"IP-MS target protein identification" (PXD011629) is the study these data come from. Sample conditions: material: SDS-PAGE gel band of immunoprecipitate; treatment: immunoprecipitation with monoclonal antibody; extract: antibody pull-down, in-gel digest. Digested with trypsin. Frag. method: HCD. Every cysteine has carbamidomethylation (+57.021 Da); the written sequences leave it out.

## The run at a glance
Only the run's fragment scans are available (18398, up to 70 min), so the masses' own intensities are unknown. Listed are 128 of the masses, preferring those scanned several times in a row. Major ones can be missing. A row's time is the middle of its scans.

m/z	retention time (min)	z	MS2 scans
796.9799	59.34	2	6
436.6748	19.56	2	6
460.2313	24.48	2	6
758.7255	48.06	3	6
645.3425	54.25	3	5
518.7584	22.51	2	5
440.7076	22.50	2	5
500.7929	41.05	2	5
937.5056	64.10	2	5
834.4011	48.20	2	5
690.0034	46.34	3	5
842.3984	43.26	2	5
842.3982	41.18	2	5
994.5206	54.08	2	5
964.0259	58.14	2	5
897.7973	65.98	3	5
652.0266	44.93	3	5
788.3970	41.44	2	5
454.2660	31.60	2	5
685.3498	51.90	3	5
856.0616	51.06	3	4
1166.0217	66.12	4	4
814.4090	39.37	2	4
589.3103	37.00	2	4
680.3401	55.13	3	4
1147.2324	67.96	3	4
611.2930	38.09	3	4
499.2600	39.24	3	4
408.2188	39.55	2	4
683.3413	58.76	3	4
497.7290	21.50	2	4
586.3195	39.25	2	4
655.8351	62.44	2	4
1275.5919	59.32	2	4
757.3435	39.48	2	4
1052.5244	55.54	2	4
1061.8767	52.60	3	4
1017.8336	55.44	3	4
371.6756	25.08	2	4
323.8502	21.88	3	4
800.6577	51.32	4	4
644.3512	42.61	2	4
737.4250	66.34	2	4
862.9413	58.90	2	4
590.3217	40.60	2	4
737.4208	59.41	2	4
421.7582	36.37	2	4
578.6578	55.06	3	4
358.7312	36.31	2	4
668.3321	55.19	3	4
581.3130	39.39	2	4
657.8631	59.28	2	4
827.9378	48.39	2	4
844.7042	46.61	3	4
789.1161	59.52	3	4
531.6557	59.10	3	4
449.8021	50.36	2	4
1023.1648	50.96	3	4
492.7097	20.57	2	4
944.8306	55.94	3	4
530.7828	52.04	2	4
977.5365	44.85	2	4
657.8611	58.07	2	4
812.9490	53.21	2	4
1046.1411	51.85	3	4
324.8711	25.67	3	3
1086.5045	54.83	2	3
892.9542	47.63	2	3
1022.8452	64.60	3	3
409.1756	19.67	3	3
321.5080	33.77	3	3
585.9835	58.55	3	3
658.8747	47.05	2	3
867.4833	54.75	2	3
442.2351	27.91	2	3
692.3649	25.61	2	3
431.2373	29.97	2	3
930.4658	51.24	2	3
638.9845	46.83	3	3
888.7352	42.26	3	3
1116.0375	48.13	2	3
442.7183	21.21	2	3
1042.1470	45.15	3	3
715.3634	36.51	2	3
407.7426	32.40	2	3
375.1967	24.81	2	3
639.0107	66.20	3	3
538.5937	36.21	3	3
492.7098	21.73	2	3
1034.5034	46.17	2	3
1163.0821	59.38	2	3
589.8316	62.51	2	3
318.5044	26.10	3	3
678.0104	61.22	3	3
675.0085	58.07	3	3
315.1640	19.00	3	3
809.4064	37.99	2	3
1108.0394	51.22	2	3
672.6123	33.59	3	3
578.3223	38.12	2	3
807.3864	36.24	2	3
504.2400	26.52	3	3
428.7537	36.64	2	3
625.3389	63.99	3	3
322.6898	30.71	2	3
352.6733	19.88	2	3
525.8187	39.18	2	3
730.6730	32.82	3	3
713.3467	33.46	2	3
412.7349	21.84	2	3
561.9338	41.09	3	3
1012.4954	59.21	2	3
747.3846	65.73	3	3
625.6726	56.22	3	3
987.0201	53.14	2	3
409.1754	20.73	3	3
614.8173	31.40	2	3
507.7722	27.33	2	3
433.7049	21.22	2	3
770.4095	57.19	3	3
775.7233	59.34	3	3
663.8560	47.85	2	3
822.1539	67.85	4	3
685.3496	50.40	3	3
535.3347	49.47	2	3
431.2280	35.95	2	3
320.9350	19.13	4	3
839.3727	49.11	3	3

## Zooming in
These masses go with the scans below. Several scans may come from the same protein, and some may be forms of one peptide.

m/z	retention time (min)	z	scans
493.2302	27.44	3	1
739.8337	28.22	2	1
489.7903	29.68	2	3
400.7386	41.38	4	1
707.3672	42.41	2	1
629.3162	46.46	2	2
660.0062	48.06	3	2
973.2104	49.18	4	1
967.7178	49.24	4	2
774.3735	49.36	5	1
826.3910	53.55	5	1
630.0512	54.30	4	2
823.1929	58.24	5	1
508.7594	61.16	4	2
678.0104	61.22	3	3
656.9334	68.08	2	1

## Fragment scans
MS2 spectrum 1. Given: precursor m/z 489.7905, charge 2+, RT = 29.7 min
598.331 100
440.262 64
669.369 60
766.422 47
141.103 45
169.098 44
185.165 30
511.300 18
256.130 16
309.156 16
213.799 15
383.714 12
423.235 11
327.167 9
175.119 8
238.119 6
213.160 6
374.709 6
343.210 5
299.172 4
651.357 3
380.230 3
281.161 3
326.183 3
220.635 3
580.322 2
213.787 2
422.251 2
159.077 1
Possible peptides:
1. LVPASAPPAR (very high, 99%)
Protein: Ribosomal oxygenase 1 (RIOX1, Q9H6W3, Homo sapiens)
Marked peaks: 141.103 is int PA-CO, 159.077 is int AS, 169.098 is int PA, 175.119 is y1, 185.165 is a2, 213.160 is b2, 238.119 is int PAS-H2O, 256.130 is int PAS, 326.183 is y3-NH3, 327.167 is int PASA, 343.210 is y3, 374.709 is y8-H2O(2+), 383.714 is y8(2+), 422.251 is y4-H2O, 423.235 is y4-NH3, 440.262 is y4, 511.300 is y5, 580.322 is y6-H2O, 598.331 is y6, 651.357 is y7-H2O, 669.369 is y7, 766.422 is y8

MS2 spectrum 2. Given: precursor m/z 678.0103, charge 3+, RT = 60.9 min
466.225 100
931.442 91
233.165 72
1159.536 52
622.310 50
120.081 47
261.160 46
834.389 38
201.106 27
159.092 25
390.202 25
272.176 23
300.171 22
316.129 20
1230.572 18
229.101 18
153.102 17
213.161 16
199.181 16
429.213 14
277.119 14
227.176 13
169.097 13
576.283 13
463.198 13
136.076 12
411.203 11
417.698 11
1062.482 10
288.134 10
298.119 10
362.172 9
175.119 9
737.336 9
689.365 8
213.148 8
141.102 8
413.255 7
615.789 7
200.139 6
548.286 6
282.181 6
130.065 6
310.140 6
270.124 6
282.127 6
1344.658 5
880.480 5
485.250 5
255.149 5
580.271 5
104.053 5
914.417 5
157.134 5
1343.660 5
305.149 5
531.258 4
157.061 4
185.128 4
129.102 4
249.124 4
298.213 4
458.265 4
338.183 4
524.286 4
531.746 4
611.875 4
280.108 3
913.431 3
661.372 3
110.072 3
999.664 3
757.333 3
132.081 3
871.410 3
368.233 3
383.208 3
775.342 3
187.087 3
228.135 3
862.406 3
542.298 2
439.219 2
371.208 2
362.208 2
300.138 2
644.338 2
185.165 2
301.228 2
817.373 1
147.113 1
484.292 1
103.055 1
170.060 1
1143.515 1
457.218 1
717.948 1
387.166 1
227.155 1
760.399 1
Possible peptides:
1. LFEWLIAPMPPDHFYR (very high, 99%)
Protein: Ribosomal oxygenase 1 (RIOX1, Q9H6W3, Homo sapiens)
Marked peaks: 104.053 is imm. M, 110.072 is imm. H, 120.081 is imm. F, 136.076 is imm. Y, 141.102 is int AP-CO, 157.134 is int IA-CO, 159.092 is imm. W, 169.097 is int AP, 175.119 is y1, 185.128 is int IA, 199.181 is int LI-CO, 201.106 is int PM-CO, 227.176 is int LI, 229.101 is int PM, 233.165 is a2, 249.124 is int FE-CO, 261.160 is b2, 272.176 is int WL-CO, 277.119 is int FE, 282.181 is int IAP, 288.134 is int EW-CO, 298.119 is int EW-H2O, 298.213 is int LIA, 300.138 is int APM, 300.171 is int WL, 310.140 is int PPD, 316.129 is int EW, 338.183 is y2, 362.208 is a3, 390.202 is b3, 411.203 is int EWL-H2O, 413.255 is int WLI, 417.698 is y6(2+), 429.213 is int EWL, 457.218 is y7-H2O(2+), 463.198 is int FEW, 466.225 is y7(2+), 484.292 is int WLIA, 485.250 is y3, 531.746 is y8(2+), 542.298 is int EWLI, 548.286 is a4, 576.283 is b4, 580.271 is y9(2+), 615.789 is y10(2+), 622.310 is y4, 661.372 is a5, 689.365 is b5, 737.336 is y5, 757.333 is int PPDHFY, 834.389 is y6, 913.431 is y7-H2O, 914.417 is y7-NH3, 931.442 is y7, 1062.482 is y8, 1159.536 is y9, 1230.572 is y10, 1343.660 is y11, 1344.658 is y11+i

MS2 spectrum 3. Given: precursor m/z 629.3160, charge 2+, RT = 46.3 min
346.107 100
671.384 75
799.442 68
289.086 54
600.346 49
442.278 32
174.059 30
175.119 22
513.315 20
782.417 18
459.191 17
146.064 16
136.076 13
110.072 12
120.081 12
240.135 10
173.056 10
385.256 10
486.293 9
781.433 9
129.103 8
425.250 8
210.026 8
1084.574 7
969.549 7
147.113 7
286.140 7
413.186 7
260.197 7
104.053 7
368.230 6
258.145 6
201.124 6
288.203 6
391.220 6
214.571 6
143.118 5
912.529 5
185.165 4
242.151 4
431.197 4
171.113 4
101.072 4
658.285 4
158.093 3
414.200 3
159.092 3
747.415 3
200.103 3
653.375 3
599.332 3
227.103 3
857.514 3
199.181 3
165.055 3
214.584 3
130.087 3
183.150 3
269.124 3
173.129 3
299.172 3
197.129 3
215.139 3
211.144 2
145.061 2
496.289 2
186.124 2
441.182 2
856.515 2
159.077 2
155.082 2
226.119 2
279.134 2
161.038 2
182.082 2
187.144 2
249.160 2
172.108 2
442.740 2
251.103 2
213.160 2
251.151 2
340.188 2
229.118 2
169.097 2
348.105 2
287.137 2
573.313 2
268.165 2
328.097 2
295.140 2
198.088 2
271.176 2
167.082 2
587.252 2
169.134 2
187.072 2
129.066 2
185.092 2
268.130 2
Possible peptides:
1. [Acetyl]-MDGLQASAGPLR (very high, 99%)
Protein: Ribosomal oxygenase 1 (RIOX1, Q9H6W3, Homo sapiens)
Marked peaks: 101.072 is imm. Q, 104.053 is imm. M, 129.066 is int AG, 143.118 is int GL-CO, 145.061 is int DG-CO, 146.064 is a1, 155.082 is int GP, 158.093 is y1-NH3, 159.077 is int AS, 171.113 is int GL, 172.108 is int QA-CO, 173.056 is int DG, 174.059 is b1, 175.119 is y1, 183.150 is int PL-CO, 200.103 is int QA, 211.144 is int PL, 226.119 is int AGP, 242.151 is int LQ, 268.165 is int GPL, 269.124 is int QAS-H2O, 271.176 is y2-NH3, 286.140 is int DGL, 287.137 is int QAS, 288.203 is y2, 289.086 is b2, 299.172 is int GLQ, 328.097 is b3-H2O, 346.107 is b3, 368.230 is y3-NH3, 385.256 is y3, 391.220 is y8-H2O(2+), 414.200 is int DGLQ, 425.250 is y4-NH3, 431.197 is a4, 441.182 is b4-H2O, 442.278 is y4, 459.191 is b4, 496.289 is y5-NH3, 513.315 is y5, 587.252 is b5, 600.346 is y6, 653.375 is y7-H2O, 658.285 is b6, 671.384 is y7, 781.433 is y8-H2O, 782.417 is y8-NH3, 799.442 is y8, 912.529 is y9, 969.549 is y10, 1084.574 is y11

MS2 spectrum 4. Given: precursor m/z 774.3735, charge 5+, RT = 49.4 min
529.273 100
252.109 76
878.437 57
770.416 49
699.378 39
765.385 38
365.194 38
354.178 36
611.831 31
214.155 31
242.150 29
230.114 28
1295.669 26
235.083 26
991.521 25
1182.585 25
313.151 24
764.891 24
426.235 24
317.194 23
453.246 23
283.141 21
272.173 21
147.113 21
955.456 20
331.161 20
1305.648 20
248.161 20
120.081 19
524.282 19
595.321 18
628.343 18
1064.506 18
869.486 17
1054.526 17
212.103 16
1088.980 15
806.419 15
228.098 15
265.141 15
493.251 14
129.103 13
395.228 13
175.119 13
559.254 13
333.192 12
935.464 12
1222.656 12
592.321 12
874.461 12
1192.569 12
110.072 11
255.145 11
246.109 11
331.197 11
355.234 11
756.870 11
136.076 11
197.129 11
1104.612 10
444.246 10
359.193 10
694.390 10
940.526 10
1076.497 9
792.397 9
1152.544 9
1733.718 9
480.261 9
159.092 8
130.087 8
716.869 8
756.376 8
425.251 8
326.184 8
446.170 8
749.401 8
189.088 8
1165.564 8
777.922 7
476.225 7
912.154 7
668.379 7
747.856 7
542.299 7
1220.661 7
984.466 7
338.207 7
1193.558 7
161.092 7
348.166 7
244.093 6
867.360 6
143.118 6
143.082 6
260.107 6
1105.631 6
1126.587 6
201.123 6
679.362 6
Possible peptides:
1. TQTLPSENSEESRVESTADDLGDALPGGAAVAAVPDAAR (high, 90%)
Protein: Ribosomal oxygenase 1 (RIOX1, Q9H6W3, Homo sapiens)
Marked peaks: 175.119 is y1, 212.103 is b2-H2O, 230.114 is b2, 242.150 is int AAV, 244.093 is int GDA, 265.141 is y5(2+), 283.141 is int PGGA, 313.151 is b3-H2O, 317.194 is y3, 331.161 is b3, 354.178 is int PGGAA, 426.235 is b4-H2O, 444.246 is b4, 453.246 is int PGGAAV, 529.273 is y5, 611.831 is y14(2+), 668.379 is y15(2+), 699.378 is y7, 770.416 is y8, 869.486 is y9, 940.526 is y10, 1088.980 is b20(2+), 1222.656 is y14

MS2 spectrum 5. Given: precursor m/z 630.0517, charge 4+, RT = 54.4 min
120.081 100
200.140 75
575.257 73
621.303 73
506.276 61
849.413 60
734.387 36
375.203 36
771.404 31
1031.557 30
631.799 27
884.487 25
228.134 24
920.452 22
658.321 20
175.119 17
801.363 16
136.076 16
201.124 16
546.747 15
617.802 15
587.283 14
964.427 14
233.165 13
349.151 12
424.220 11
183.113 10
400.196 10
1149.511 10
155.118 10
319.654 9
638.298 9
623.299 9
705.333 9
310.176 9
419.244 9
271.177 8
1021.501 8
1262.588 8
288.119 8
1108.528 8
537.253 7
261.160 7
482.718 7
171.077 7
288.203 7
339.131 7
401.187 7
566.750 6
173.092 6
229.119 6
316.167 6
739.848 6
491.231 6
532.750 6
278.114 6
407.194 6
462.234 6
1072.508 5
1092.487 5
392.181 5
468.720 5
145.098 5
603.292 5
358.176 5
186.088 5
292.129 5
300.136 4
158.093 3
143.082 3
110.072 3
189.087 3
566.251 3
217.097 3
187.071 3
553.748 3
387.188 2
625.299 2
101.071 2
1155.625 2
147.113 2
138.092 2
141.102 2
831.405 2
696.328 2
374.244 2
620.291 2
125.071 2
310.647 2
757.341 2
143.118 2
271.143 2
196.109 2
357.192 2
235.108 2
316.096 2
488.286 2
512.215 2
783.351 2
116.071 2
Possible peptides:
1. RQDHTYYQGLFSTADLDSMLR (very high, 99%)
Protein: Ribosomal oxygenase 1 (RIOX1, Q9H6W3, Homo sapiens)
Marked peaks: 101.071 is imm. Q, 110.072 is imm. H, 120.081 is imm. F, 136.076 is imm. Y, 145.098 is int TA-CO, 158.093 is y1-NH3, 171.077 is int ST-H2O, 173.092 is int TA, 175.119 is y1, 186.088 is int QG, 187.071 is int AD, 189.087 is int ST, 201.124 is int DL-CO, 217.097 is int FS-H2O, 229.119 is int DL, 233.165 is int LF-CO, 235.108 is int FS, 261.160 is int LF, 271.177 is y2-NH3, 288.119 is int TAD, 288.203 is y2, 292.129 is int YQ, 310.647 is b5-H2O(2+), 319.654 is b5(2+), 349.151 is int YQG, 392.181 is b6-H2O(2+), 400.196 is b3, 401.187 is b6(2+), 407.194 is int FSTA, 419.244 is y3, 462.234 is int YQGL, 482.718 is b7(2+), 506.276 is y4, 512.215 is int YYQG, 537.253 is b4, 546.747 is b8(2+), 566.251 is b9-H2O(2+), 575.257 is b9(2+), 603.292 is y5-H2O, 620.291 is b5-H2O, 621.303 is y5, 631.799 is b10(2+), 638.298 is b5, 696.328 is b11-H2O(2+), 705.333 is b11(2+), 734.387 is y6, 739.848 is b12-H2O(2+), 783.351 is b6-H2O, 801.363 is b6, 831.405 is y7-H2O, 849.413 is y7, 920.452 is y8, 964.427 is b7, 1021.501 is y9, 1092.487 is b8, 1108.528 is y10, 1149.511 is b9, 1262.588 is b10

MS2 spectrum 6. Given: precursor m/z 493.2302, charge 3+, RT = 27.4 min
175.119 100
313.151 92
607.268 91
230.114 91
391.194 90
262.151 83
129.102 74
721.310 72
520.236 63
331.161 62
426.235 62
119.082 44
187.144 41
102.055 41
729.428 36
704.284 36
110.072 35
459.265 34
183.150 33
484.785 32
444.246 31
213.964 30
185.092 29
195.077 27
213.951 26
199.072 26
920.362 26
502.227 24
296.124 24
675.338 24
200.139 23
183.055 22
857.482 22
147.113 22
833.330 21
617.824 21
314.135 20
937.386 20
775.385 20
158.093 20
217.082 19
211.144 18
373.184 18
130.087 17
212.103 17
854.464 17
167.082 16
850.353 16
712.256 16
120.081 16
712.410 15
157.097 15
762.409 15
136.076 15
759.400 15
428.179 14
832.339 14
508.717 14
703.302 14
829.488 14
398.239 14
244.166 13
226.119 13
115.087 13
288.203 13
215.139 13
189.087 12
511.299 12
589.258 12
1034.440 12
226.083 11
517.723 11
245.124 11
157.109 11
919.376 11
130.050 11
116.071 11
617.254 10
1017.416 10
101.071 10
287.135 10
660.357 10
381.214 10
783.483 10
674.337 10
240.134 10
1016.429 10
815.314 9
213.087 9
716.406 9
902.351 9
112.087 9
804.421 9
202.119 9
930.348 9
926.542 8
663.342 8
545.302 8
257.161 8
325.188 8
Relative to scan 4, the neutral mass is about 2390.16 Da lighter. Shared peaks include that scan's b2, b3, b4 and y1.
Possible peptides:
1. TQTLPSENSEESR (very high, 99%)
Protein: Ribosomal oxygenase 1 (RIOX1, Q9H6W3, Homo sapiens)
Marked peaks: 101.071 is imm. Q, 102.055 is imm. E, 112.087 is imm. R-NH3, 157.097 is int PS-CO, 157.109 is y1-H2O, 158.093 is y1-NH3, 167.082 is int PS-H2O, 175.119 is y1, 183.150 is int LP-CO, 185.092 is int PS, 187.144 is int TL-CO, 189.087 is int SE-CO, 199.072 is int SE-H2O, 202.119 is a2, 211.144 is int LP, 212.103 is b2-H2O, 213.087 is b2-NH3, 215.139 is int TL, 217.082 is int SE, 230.114 is b2, 245.124 is y2-NH3, 262.151 is y2, 313.151 is b3-H2O, 314.135 is b3-NH3, 331.161 is b3, 373.184 is y3-H2O, 391.194 is y3, 426.235 is b4-H2O, 428.179 is int PSEN, 444.246 is b4, 502.227 is y4-H2O, 508.717 is y9-H2O(2+), 517.723 is y9(2+), 520.236 is y4, 589.258 is y5-H2O, 607.268 is y5, 703.302 is y6-H2O, 704.284 is y6-NH3, 721.310 is y6, 832.339 is y7-H2O, 833.330 is y7-NH3, 850.353 is y7, 919.376 is y8-H2O, 920.362 is y8-NH3, 937.386 is y8, 1016.429 is y9-H2O, 1017.416 is y9-NH3, 1034.440 is y9

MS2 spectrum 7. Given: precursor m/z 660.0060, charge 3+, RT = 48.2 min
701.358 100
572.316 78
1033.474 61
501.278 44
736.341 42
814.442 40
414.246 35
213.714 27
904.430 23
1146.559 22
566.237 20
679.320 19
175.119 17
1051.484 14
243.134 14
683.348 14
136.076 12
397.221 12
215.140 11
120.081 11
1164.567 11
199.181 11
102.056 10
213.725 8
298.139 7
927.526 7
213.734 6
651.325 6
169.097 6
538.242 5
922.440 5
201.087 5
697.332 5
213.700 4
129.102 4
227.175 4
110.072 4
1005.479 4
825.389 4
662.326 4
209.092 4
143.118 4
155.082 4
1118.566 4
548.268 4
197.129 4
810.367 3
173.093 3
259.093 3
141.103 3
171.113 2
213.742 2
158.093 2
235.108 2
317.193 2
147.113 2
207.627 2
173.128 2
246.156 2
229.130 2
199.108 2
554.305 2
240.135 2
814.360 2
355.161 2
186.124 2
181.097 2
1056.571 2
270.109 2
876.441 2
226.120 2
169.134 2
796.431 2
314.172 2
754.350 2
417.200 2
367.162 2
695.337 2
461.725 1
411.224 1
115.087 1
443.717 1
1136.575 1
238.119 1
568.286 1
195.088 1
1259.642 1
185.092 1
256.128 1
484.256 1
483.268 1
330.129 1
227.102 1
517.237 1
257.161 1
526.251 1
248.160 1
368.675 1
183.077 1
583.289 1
Possible peptides:
1. EPYGHLGPAELLEASPAAR (very high, 99%)
Protein: Ribosomal oxygenase 1 (RIOX1, Q9H6W3, Homo sapiens)
Marked peaks: 102.056 is a1, 110.072 is imm. H, 136.076 is imm. Y, 141.103 is int PA-CO, 143.118 is int LG-CO, 155.082 is int GP, 158.093 is y1-NH3, 169.097 is int PA, 171.113 is int LG, 173.093 is int AE-CO, 175.119 is y1, 183.077 is int AE-H2O, 185.092 is int SP, 195.088 is int GH, 199.108 is a2, 199.181 is int LL-CO, 201.087 is int AE, 207.627 is y4(2+), 209.092 is b2-H2O, 215.140 is int EL-CO, 226.120 is int GPA, 227.102 is b2, 227.175 is int LL, 229.130 is y2-NH3, 238.119 is int ASP-H2O, 240.135 is int PAA, 243.134 is int EL, 246.156 is y2, 256.128 is int ASP, 298.139 is int PAE, 314.172 is int AEL, 317.193 is y3, 355.161 is int GPAE, 368.675 is b7-H2O(2+), 397.221 is y4-NH3, 411.224 is int PAEL, 414.246 is y4, 417.200 is b8-H2O(2+), 461.725 is b9(2+), 483.268 is y5-H2O, 484.256 is y5-NH3, 501.278 is y5, 517.237 is b10-H2O(2+), 526.251 is b10(2+), 554.305 is y6-H2O, 566.237 is b5-H2O, 568.286 is int PYGHL, 572.316 is y6, 679.320 is b6-H2O, 683.348 is y7-H2O, 697.332 is b6, 701.358 is y7, 736.341 is b7-H2O, 754.350 is b7, 796.431 is y8-H2O, 814.442 is y8, 904.430 is b9-H2O, 922.440 is b9, 927.526 is y9, 1033.474 is b10-H2O, 1051.484 is b10, 1056.571 is y10, 1136.575 is a11, 1146.559 is b11-H2O, 1164.567 is b11, 1259.642 is b12-H2O

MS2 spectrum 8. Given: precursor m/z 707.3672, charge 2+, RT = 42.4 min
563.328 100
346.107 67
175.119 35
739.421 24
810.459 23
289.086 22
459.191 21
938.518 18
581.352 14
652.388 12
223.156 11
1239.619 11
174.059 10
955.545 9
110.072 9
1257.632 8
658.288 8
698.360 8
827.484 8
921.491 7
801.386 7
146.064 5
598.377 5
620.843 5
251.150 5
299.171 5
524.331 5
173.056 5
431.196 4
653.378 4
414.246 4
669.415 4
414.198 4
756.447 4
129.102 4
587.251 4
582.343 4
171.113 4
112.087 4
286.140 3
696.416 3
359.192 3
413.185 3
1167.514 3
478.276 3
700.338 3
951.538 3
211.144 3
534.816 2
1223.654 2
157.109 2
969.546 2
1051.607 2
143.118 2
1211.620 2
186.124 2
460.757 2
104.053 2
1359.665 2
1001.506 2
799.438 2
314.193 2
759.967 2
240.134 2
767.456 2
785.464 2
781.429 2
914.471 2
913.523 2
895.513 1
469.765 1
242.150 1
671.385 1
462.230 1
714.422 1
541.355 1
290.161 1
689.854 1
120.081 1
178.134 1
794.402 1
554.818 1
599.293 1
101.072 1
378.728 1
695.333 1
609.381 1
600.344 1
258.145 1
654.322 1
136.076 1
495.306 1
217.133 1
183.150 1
Relative to scan 3, the neutral mass is about 156.10 Da heavier. Shared peaks include scan 3's b1, b2, b3, b4, b5, b6 and y1. Shifted by that mass: scan 3's y3 to 541.355 (y4 here), y4 to 598.377 (y5 here), y5 to 669.415 (y6 here), y6 to 756.447 (y7 here), y7 to 827.484 (y8 here).
Possible peptides:
1. [Acetyl]-MDGLQASAGPLRR (very high, 99%)
Protein: Ribosomal oxygenase 1 (RIOX1, Q9H6W3, Homo sapiens)
Marked peaks: 101.072 is imm. Q, 104.053 is imm. M, 112.087 is imm. R-NH3, 143.118 is int GL-CO, 146.064 is a1, 157.109 is y1-H2O, 171.113 is int GL, 173.056 is int DG, 174.059 is b1, 175.119 is y1, 183.150 is int PL-CO, 211.144 is int PL, 242.150 is int LQ, 286.140 is int DGL, 289.086 is b2, 299.171 is int GLQ, 314.193 is y2-NH3, 346.107 is b3, 378.728 is y7(2+), 414.198 is int DGLQ, 414.246 is y8(2+), 431.196 is a4, 459.191 is b4, 469.765 is y9-NH3(2+), 478.276 is y9(2+), 524.331 is y4-NH3, 534.816 is y10(2+), 541.355 is y4, 554.818 is y11-NH3(2+), 563.328 is y11(2+), 581.352 is y5-NH3, 587.251 is b5, 598.377 is y5, 620.843 is y12(2+), 652.388 is y6-NH3, 658.288 is b6, 669.415 is y6, 698.360 is precursor-H2O(2+), 739.421 is y7-NH3, 756.447 is y7, 810.459 is y8-NH3, 827.484 is y8, 938.518 is y9-NH3, 955.545 is y9, 1051.607 is y10-NH3, 1211.620 is a12, 1223.654 is y12-NH3, 1239.619 is b12
Probable second peptide in the scan: HIGKPLLGGPFSLTTHTGER/3 at m/z 706.72, with 251.150 is b2, 462.230 is y4, 599.293 is y5, 700.338 is y6, 801.386 is y7, 914.471 is y8, 1001.506 is y9, 1359.665 is y13

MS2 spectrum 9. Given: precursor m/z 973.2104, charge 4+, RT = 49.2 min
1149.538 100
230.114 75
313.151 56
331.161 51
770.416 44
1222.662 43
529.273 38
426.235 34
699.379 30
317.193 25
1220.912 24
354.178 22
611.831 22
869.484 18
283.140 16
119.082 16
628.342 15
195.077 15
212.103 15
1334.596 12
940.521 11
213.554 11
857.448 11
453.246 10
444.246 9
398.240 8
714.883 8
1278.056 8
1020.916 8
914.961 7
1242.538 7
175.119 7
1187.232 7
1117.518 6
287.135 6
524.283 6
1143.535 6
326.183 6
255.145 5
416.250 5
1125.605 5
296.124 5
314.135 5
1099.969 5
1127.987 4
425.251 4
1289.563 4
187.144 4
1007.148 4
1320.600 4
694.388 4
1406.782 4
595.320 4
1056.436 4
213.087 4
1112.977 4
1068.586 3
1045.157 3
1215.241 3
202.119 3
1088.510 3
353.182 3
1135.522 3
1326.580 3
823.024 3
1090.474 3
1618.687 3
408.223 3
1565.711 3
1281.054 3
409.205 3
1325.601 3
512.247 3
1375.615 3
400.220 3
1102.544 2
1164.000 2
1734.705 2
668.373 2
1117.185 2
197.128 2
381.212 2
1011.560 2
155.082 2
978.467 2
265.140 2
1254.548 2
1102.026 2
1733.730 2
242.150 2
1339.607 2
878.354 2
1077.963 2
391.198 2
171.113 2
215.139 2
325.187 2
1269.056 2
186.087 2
Relative to scan 4, this peptide measures about 21.98 Da heavier. Shared peaks include scan 4's y5(2+), y7, y8, y9, y10, y14, y14(2+) and y15(2+).
Possible peptides:
1. TQTLPSENSEESRVESTADDLGDALPGGAAVAAVPDAAR with a sodium ion in place of a proton (+21.982 Da) (unlocalised) (high, 90%)
Protein: Ribosomal oxygenase 1 (RIOX1, Q9H6W3, Homo sapiens)
Marked peaks: 155.082 is int PG, 171.113 is int LG, 175.119 is y1, 186.087 is int GGA, 187.144 is int TL-CO, 197.128 is int VP, 202.119 is a2, 212.103 is b2-H2O, 213.087 is b2-NH3, 215.139 is int TL, 230.114 is b2, 242.150 is int AAV, 265.140 is y5(2+), 283.140 is int PGGA, 313.151 is b3-H2O, 314.135 is b3-NH3, 317.193 is y3, 325.187 is int LPGG, 331.161 is b3, 354.178 is int PGGAA, 416.250 is a4, 426.235 is b4-H2O, 444.246 is b4, 453.246 is int PGGAAV, 512.247 is y5-NH3, 529.273 is y5, 611.831 is y14(2+), 668.373 is y15(2+), 699.379 is y7, 770.416 is y8, 857.448 is y19(2+), 869.484 is y9, 914.961 is y20(2+), 940.521 is y10, 1007.148 is y31(3+), 1011.560 is y11, 1045.157 is y32(3+), 1068.586 is y12, 1102.026 is y24(2+), 1117.185 is y34(3+), 1117.518 is y34(3+)+i, 1125.605 is y13, 1149.538 is y35(3+), 1187.232 is y36(3+), 1220.912 is y37(3+), 1222.662 is y14, 1242.538 is b23(2+), 1269.056 is b24-H2O(2+), 1278.056 is b24(2+), 1325.601 is b25-H2O(2+), 1334.596 is b25(2+), 1406.782 is y16

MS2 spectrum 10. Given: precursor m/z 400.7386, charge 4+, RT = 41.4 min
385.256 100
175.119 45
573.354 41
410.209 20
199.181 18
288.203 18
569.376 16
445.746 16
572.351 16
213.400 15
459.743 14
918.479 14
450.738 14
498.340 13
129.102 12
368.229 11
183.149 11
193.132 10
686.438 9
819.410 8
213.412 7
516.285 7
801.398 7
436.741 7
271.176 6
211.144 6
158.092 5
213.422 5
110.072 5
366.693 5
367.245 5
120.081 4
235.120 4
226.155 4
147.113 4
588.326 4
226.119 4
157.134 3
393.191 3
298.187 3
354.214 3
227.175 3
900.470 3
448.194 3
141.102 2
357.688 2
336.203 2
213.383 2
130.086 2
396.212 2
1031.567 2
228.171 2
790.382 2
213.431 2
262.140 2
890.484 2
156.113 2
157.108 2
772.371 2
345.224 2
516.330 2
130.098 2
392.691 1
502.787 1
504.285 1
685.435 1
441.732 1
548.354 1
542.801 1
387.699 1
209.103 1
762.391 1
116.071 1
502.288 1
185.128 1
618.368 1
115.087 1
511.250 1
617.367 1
Possible peptides:
1. KPQPHSGSVLALPLR (very high, 99%)
Protein: Ribosomal oxygenase 1 (RIOX1, Q9H6W3, Homo sapiens)
Marked peaks: 110.072 is imm. H, 157.108 is y1-H2O, 157.134 is int LA-CO, 158.092 is y1-NH3, 175.119 is y1, 183.149 is int LP-CO, 185.128 is int LA, 193.132 is y3(2+), 211.144 is int LP, 226.119 is int PQ, 226.155 is b2, 235.120 is int PH, 271.176 is y2-NH3, 288.203 is y2, 336.203 is b3-H2O, 354.214 is b3, 357.688 is b7-H2O(2+), 366.693 is b7(2+), 367.245 is y3-H2O, 368.229 is y3-NH3, 385.256 is y3, 410.209 is b8(2+), 450.738 is b9-H2O(2+), 459.743 is b9(2+), 498.340 is y4, 516.285 is b10(2+), 542.801 is b11-H2O(2+), 569.376 is y5, 588.326 is b5, 801.398 is b8-H2O, 819.410 is b8, 890.484 is a9, 900.470 is b9-H2O, 918.479 is b9, 1031.567 is b10

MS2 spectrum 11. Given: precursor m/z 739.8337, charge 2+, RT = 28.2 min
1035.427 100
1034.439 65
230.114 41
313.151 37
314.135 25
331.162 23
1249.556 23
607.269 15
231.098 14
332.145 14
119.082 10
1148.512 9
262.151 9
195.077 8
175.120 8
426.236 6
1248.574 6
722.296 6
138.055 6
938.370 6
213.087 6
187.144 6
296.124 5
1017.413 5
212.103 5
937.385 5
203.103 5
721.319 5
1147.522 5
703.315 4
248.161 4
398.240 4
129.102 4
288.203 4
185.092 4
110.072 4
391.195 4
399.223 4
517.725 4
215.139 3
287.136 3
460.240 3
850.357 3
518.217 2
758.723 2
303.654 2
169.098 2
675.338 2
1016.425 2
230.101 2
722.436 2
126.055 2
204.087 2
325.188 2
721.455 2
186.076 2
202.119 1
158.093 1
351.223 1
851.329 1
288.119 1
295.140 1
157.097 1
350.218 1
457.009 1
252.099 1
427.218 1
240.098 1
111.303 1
Compared with scan 6, this peptide measures about 0.98 Da heavier. The peaks in common include scan 6's b2, b3, y1, y2, y3 and y5. Moved by the same mass, divided by the ion's charge: that scan's y6 to 722.296, y8 to 938.370, y9 to 1035.427, y9(2+) to 518.217.
Possible peptides:
1. TQTLPSEN[Deamidated]SEESR (high, 95%)
Protein: Ribosomal oxygenase 1 (RIOX1, Q9H6W3, Homo sapiens)
Marked peaks: 157.097 is int PS-CO, 158.093 is y1-NH3, 175.120 is y1, 185.092 is int PS, 187.144 is int TL-CO, 202.119 is a2, 212.103 is b2-H2O, 213.087 is b2-NH3, 215.139 is int TL, 230.114 is b2, 262.151 is y2, 313.151 is b3-H2O, 314.135 is b3-NH3, 331.162 is b3, 391.195 is y3, 399.223 is int TLPS, 426.236 is b4-H2O, 427.218 is b4-NH3, 518.217 is y9(2+), 607.269 is y5, 722.296 is y6, 938.370 is y8, 1017.413 is y9-H2O, 1035.427 is y9, 1148.512 is y10, 1249.556 is y11

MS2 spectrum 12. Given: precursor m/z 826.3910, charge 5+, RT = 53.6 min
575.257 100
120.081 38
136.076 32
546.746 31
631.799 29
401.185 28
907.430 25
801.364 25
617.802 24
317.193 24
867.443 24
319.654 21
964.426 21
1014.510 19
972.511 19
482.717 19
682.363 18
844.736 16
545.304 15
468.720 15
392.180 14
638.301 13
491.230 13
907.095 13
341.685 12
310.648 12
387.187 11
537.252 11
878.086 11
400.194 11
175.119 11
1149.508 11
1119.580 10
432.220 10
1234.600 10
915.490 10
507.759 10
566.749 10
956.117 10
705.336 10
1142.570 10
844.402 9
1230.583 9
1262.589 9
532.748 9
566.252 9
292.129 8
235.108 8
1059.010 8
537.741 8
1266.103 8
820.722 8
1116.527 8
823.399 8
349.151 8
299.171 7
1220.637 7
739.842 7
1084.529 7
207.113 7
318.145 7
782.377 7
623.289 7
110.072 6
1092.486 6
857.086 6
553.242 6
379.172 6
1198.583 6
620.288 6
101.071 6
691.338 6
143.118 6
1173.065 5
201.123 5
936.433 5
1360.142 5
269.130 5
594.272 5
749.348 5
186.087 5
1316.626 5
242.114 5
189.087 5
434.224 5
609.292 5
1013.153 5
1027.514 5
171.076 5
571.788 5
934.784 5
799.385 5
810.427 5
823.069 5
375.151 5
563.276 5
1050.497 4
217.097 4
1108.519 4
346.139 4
Compared with scan 5, this peptide measures about 1610.74 Da heavier. The peaks in common include scan 5's b8, b8(2+), b9, b9(2+), b10, b10(2+), b11(2+) and y1.
Possible peptides:
1. RQDHTYYQGLFSTADLDSM[Oxidation]LRNEEVQFGQHLDAAR (very high, 99%)
Protein: Ribosomal oxygenase 1 (RIOX1, Q9H6W3, Homo sapiens)
Marked peaks: 101.071 is imm. Q, 110.072 is imm. H, 120.081 is imm. F, 136.076 is imm. Y, 171.076 is int ST-H2O, 175.119 is y1, 186.087 is int QG, 189.087 is int ST, 207.113 is int FS-CO, 217.097 is int FS-H2O, 235.108 is int FS, 269.130 is b4(2+), 292.129 is int YQ, 299.171 is int QGL, 310.648 is b5-H2O(2+), 317.193 is y3, 319.654 is b5(2+), 341.685 is y6(2+), 349.151 is int YQG, 375.151 is int STAD, 392.180 is b6-H2O(2+), 400.194 is b3, 401.185 is b6(2+), 432.220 is y4, 434.224 is y8(2+), 482.717 is b7(2+), 507.759 is y9(2+), 537.252 is b4, 537.741 is b8-H2O(2+), 545.304 is y5, 546.746 is b8(2+), 563.276 is y10-NH3(2+), 566.252 is b9-H2O(2+), 566.749 is b9-NH3(2+), 571.788 is y10(2+), 575.257 is b9(2+), 620.288 is b5-H2O, 623.289 is b10-NH3(2+), 631.799 is b10(2+), 638.301 is b5, 682.363 is y6, 705.336 is b11(2+), 739.842 is b12-H2O(2+), 782.377 is y20(3+), 801.364 is b6, 810.427 is y7, 820.722 is y21(3+), 844.402 is y22(3+), 844.736 is y22(3+)+i, 867.443 is y8, 878.086 is y23(3+), 907.095 is y24(3+), 907.430 is y24(3+)+i, 936.433 is a7, 956.117 is y25(3+), 964.426 is b7, 1014.510 is y9, 1050.497 is y18-NH3(2+), 1059.010 is y18(2+), 1084.529 is y19-CH4SO(2+), 1092.486 is b8, 1116.527 is y19(2+), 1142.570 is y10, 1149.508 is b9, 1173.065 is y20(2+), 1198.583 is y21-CH4SO(2+), 1230.583 is y21(2+), 1234.600 is a10, 1262.589 is b10, 1266.103 is y22(2+), 1316.626 is y23(2+), 1360.142 is y24(2+)

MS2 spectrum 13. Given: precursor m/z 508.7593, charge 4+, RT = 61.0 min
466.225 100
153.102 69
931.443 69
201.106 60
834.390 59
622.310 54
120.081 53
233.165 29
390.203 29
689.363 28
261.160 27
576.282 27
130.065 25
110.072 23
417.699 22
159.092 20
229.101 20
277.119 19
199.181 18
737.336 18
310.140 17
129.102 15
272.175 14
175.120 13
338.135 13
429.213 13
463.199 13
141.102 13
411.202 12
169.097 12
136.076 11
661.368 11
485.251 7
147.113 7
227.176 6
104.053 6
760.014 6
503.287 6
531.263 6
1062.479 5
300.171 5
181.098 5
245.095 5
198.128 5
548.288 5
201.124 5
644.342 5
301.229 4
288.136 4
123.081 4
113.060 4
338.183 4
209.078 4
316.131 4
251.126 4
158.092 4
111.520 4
Same neutral mass as scan 2, in a different charge state and at about the same time. The peaks in common include that scan's y3, y4, y5, y6, y6(2+), y7, y7(2+) and y8.
Possible peptides:
1. LFEWLIAPMPPDHFYR (very high, 99%)
Protein: Ribosomal oxygenase 1 (RIOX1, Q9H6W3, Homo sapiens)
Marked peaks: 104.053 is imm. M, 110.072 is imm. H, 120.081 is imm. F, 136.076 is imm. Y, 141.102 is int AP-CO, 158.092 is y1-NH3, 159.092 is imm. W, 169.097 is int AP, 175.120 is y1, 199.181 is int LI-CO, 201.106 is int PM-CO, 227.176 is int LI, 229.101 is int PM, 233.165 is a2, 261.160 is b2, 272.175 is int WL-CO, 277.119 is int FE, 288.136 is int EW-CO, 300.171 is int WL, 310.140 is int PPD, 316.131 is int EW, 338.183 is y2, 390.203 is b3, 411.202 is int EWL-H2O, 417.699 is y6(2+), 429.213 is int EWL, 463.199 is int FEW, 466.225 is y7(2+), 485.251 is y3, 548.288 is a4, 576.282 is b4, 622.310 is y4, 661.368 is a5, 689.363 is b5, 737.336 is y5, 834.390 is y6, 931.443 is y7, 1062.479 is y8

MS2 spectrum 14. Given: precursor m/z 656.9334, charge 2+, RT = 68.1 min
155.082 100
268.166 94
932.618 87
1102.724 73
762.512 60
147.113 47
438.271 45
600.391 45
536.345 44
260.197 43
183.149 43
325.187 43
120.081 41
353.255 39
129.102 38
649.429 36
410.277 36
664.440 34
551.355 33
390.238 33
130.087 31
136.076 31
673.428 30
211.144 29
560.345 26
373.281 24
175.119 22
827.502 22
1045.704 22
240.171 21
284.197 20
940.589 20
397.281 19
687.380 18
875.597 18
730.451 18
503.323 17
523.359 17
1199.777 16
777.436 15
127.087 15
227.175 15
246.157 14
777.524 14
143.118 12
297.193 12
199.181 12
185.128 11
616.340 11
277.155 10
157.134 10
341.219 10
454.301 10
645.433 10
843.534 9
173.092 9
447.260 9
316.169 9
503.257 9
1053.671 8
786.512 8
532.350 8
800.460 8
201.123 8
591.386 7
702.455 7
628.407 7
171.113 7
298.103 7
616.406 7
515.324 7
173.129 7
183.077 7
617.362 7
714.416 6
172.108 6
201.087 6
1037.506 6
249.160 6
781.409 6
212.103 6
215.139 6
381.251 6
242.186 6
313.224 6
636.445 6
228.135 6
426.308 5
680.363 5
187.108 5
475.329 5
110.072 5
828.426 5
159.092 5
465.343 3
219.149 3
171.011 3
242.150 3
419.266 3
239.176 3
Possible peptides:
1. LPGLGIIIYLLK (very high, 99%)
Protein: Nuclear pore complex protein Nup205 (NUP205, Q92621, Homo sapiens)
Marked peaks: 127.087 is int PG-CO, 129.102 is y1-H2O, 130.087 is y1-NH3, 136.076 is imm. Y, 143.118 is int GL-CO, 147.113 is y1, 155.082 is int PG, 171.113 is int GL, 183.149 is a2, 199.181 is int II-CO, 211.144 is b2, 227.175 is int II, 228.135 is int GLG, 240.171 is a3, 242.186 is y2-H2O, 249.160 is int IY-CO, 260.197 is y2, 268.166 is b3, 277.155 is int IY, 284.197 is int LGI, 325.187 is int PGLG, 341.219 is int GLGI, 353.255 is a4, 373.281 is y3, 381.251 is b4, 390.238 is int IIY, 397.281 is int LGII, 410.277 is a5, 438.271 is b5, 503.323 is int IIIY, 523.359 is y9(2+), 536.345 is y4, 551.355 is b6, 600.391 is y11(2+), 636.445 is a7, 649.429 is y5, 664.440 is b7, 762.512 is y6, 777.524 is b8, 875.597 is y7, 932.618 is y8, 940.589 is b9, 1045.704 is y9, 1053.671 is b10, 1102.724 is y10, 1199.777 is y11

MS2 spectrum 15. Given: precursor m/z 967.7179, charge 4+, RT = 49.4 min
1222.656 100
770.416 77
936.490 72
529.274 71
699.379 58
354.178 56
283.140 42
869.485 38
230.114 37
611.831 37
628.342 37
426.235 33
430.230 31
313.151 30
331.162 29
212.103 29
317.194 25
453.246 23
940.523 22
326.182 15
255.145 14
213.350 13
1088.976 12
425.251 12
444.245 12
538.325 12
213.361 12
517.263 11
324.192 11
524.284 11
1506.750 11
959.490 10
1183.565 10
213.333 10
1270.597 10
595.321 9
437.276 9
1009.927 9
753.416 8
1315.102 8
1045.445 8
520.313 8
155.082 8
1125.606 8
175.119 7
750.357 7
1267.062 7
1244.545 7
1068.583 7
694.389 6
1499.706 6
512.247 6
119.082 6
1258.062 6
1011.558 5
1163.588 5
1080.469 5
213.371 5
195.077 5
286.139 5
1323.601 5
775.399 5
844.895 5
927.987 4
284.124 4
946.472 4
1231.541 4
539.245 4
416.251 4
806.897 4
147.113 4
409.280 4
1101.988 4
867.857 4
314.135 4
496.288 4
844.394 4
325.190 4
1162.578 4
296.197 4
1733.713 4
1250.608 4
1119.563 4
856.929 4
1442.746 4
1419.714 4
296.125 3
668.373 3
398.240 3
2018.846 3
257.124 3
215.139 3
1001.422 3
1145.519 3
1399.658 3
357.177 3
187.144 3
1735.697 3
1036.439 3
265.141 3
The same neutral mass as scan 4, at another charge and at about the same time. The peaks in common include scan 4's y5(2+), y7, y8, y9, y10, y14, y14(2+) and y15(2+).
Possible peptides:
1. TQTLPSENSEESRVESTADDLGDALPGGAAVAAVPDAAR (very high, 99%)
Protein: Ribosomal oxygenase 1 (RIOX1, Q9H6W3, Homo sapiens)
Marked peaks: 155.082 is int PG, 175.119 is y1, 187.144 is int TL-CO, 212.103 is b2-H2O, 215.139 is int TL, 230.114 is b2, 257.124 is int GGAA, 265.141 is y5(2+), 283.140 is int PGGA, 284.124 is int PDA, 286.139 is int DLG, 313.151 is b3-H2O, 314.135 is b3-NH3, 317.194 is y3, 325.190 is int LPGG, 331.162 is b3, 354.178 is int PGGAA, 357.177 is int LGDA, 416.251 is a4, 426.235 is b4-H2O, 444.245 is b4, 453.246 is int PGGAAV, 512.247 is y5-NH3, 529.274 is y5, 611.831 is y14(2+), 668.373 is y15(2+), 699.379 is y7, 770.416 is y8, 844.394 is b15(2+), 844.895 is b15(2+)+i, 869.485 is y9, 940.523 is y10, 1011.558 is y11, 1068.583 is y12, 1080.469 is b20-NH3(2+), 1088.976 is b20(2+), 1125.606 is y13, 1145.519 is b21(2+), 1222.656 is y14, 1231.541 is b23(2+), 1258.062 is b24-H2O(2+), 1267.062 is b24(2+), 1315.102 is b25-NH3(2+), 1323.601 is b25(2+)

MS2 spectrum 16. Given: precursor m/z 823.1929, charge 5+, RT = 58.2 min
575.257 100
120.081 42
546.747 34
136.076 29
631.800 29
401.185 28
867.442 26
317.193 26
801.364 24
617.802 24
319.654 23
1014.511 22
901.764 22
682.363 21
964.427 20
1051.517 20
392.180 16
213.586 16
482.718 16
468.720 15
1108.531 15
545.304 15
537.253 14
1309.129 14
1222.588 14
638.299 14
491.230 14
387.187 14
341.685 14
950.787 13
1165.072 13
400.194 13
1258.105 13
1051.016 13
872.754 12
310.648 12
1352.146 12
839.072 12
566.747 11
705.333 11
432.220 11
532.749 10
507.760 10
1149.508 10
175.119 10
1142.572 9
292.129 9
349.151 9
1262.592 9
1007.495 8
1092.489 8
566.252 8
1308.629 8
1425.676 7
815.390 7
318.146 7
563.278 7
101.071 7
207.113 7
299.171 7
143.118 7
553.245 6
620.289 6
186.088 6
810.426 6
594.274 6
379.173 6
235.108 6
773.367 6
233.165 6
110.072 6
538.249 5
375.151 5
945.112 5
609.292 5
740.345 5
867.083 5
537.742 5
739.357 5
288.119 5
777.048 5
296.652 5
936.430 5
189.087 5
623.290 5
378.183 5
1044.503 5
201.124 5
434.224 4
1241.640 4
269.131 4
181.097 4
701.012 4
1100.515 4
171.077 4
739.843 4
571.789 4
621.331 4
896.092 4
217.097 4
Relative to scan 12, the neutral mass is about 15.99 Da lighter. The peaks in common include that scan's y6(2+), y7, y8, y8(2+), y9, y9(2+), y10 and y10(2+). Shifted by that mass, divided by the ion's charge: scan 12's y18(2+) to 1051.016, y19(2+) to 1108.531, y20(2+) to 1165.072, y20(3+) to 777.048, y21(2+) to 1222.588.
Possible peptides:
1. RQDHTYYQGLFSTADLDSMLRNEEVQFGQHLDAAR (very high, 99%)
Protein: Ribosomal oxygenase 1 (RIOX1, Q9H6W3, Homo sapiens)
Marked peaks: 101.071 is imm. Q, 110.072 is imm. H, 120.081 is imm. F, 136.076 is imm. Y, 171.077 is int ST-H2O, 175.119 is y1, 186.088 is int QG, 189.087 is int ST, 207.113 is int FS-CO, 217.097 is int FS-H2O, 235.108 is int FS, 269.131 is b4(2+), 288.119 is int TAD, 292.129 is int YQ, 299.171 is int QGL, 310.648 is b5-H2O(2+), 317.193 is y3, 319.654 is b5(2+), 341.685 is y6(2+), 349.151 is int YQG, 375.151 is int STAD, 392.180 is b6-H2O(2+), 400.194 is b3, 401.185 is b6(2+), 432.220 is y4, 434.224 is y8(2+), 482.718 is b7(2+), 507.760 is y9(2+), 537.253 is b4, 537.742 is b8-H2O(2+), 545.304 is y5, 546.747 is b8(2+), 563.278 is y10-NH3(2+), 566.252 is b9-H2O(2+), 566.747 is b9-NH3(2+), 571.789 is y10(2+), 575.257 is b9(2+), 620.289 is b5-H2O, 623.290 is b10-NH3(2+), 631.800 is b10(2+), 638.299 is b5, 682.363 is y6, 701.012 is y18(3+), 705.333 is b11(2+), 739.357 is y19(3+), 739.843 is b12-H2O(2+), 740.345 is b12-H2O(2+)+i, 773.367 is a6, 777.048 is y20(3+), 801.364 is b6, 810.426 is y7, 815.390 is y21(3+), 839.072 is y22(3+), 867.442 is y8, 872.754 is y23(3+), 901.764 is y24(3+), 936.430 is a7, 950.787 is y25(3+), 964.427 is b7, 1007.495 is y17(2+), 1014.511 is y9, 1051.016 is y18(2+), 1051.517 is y18(2+)+i, 1092.489 is b8, 1108.531 is y19(2+), 1142.572 is y10, 1149.508 is b9, 1165.072 is y20(2+), 1222.588 is y21(2+), 1241.640 is y11, 1258.105 is y22(2+), 1262.592 is b10, 1308.629 is y23(2+), 1309.129 is y23(2+)+i, 1352.146 is y24(2+), 1425.676 is y25(2+)

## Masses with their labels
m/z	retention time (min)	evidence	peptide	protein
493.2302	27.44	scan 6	TQTLPSENSEESR	RIOX1
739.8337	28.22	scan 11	TQTLPSEN[Deamidated]SEESR	RIOX1
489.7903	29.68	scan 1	LVPASAPPAR	RIOX1
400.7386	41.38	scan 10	KPQPHSGSVLALPLR	RIOX1
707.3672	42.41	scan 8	[Acetyl]-MDGLQASAGPLRR	RIOX1
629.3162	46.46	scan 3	[Acetyl]-MDGLQASAGPLR	RIOX1
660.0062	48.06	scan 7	EPYGHLGPAELLEASPAAR	RIOX1
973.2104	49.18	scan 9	TQTLPSENSEESRVESTADDLGDALPGGAAVAAVPDAAR and a sodium ion in place of a proton (+21.982 Da), position not fixed by the fragments	RIOX1
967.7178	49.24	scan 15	TQTLPSENSEESRVESTADDLGDALPGGAAVAAVPDAAR	RIOX1
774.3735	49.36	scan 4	TQTLPSENSEESRVESTADDLGDALPGGAAVAAVPDAAR	RIOX1
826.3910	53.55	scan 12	RQDHTYYQGLFSTADLDSM[Oxidation]LRNEEVQFGQHLDAAR	RIOX1
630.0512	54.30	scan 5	RQDHTYYQGLFSTADLDSMLR	RIOX1
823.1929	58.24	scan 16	RQDHTYYQGLFSTADLDSMLRNEEVQFGQHLDAAR	RIOX1
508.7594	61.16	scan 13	LFEWLIAPMPPDHFYR	RIOX1
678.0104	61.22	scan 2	LFEWLIAPMPPDHFYR	RIOX1
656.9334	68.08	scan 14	LPGLGIIIYLLK	NUP205

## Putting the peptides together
- Scans 1, 2, 3, 4, 5, 6, 7, 8, 9, 10, 11, 12, 13, 15 and 16: 10 peptides of Ribosomal oxygenase 1 (RIOX1, Q9H6W3, Homo sapiens). These scans cover residues 1-13, 21-35, 55-93, 95-113, 122-131, 205-220 and 232-266 of its 641 residues.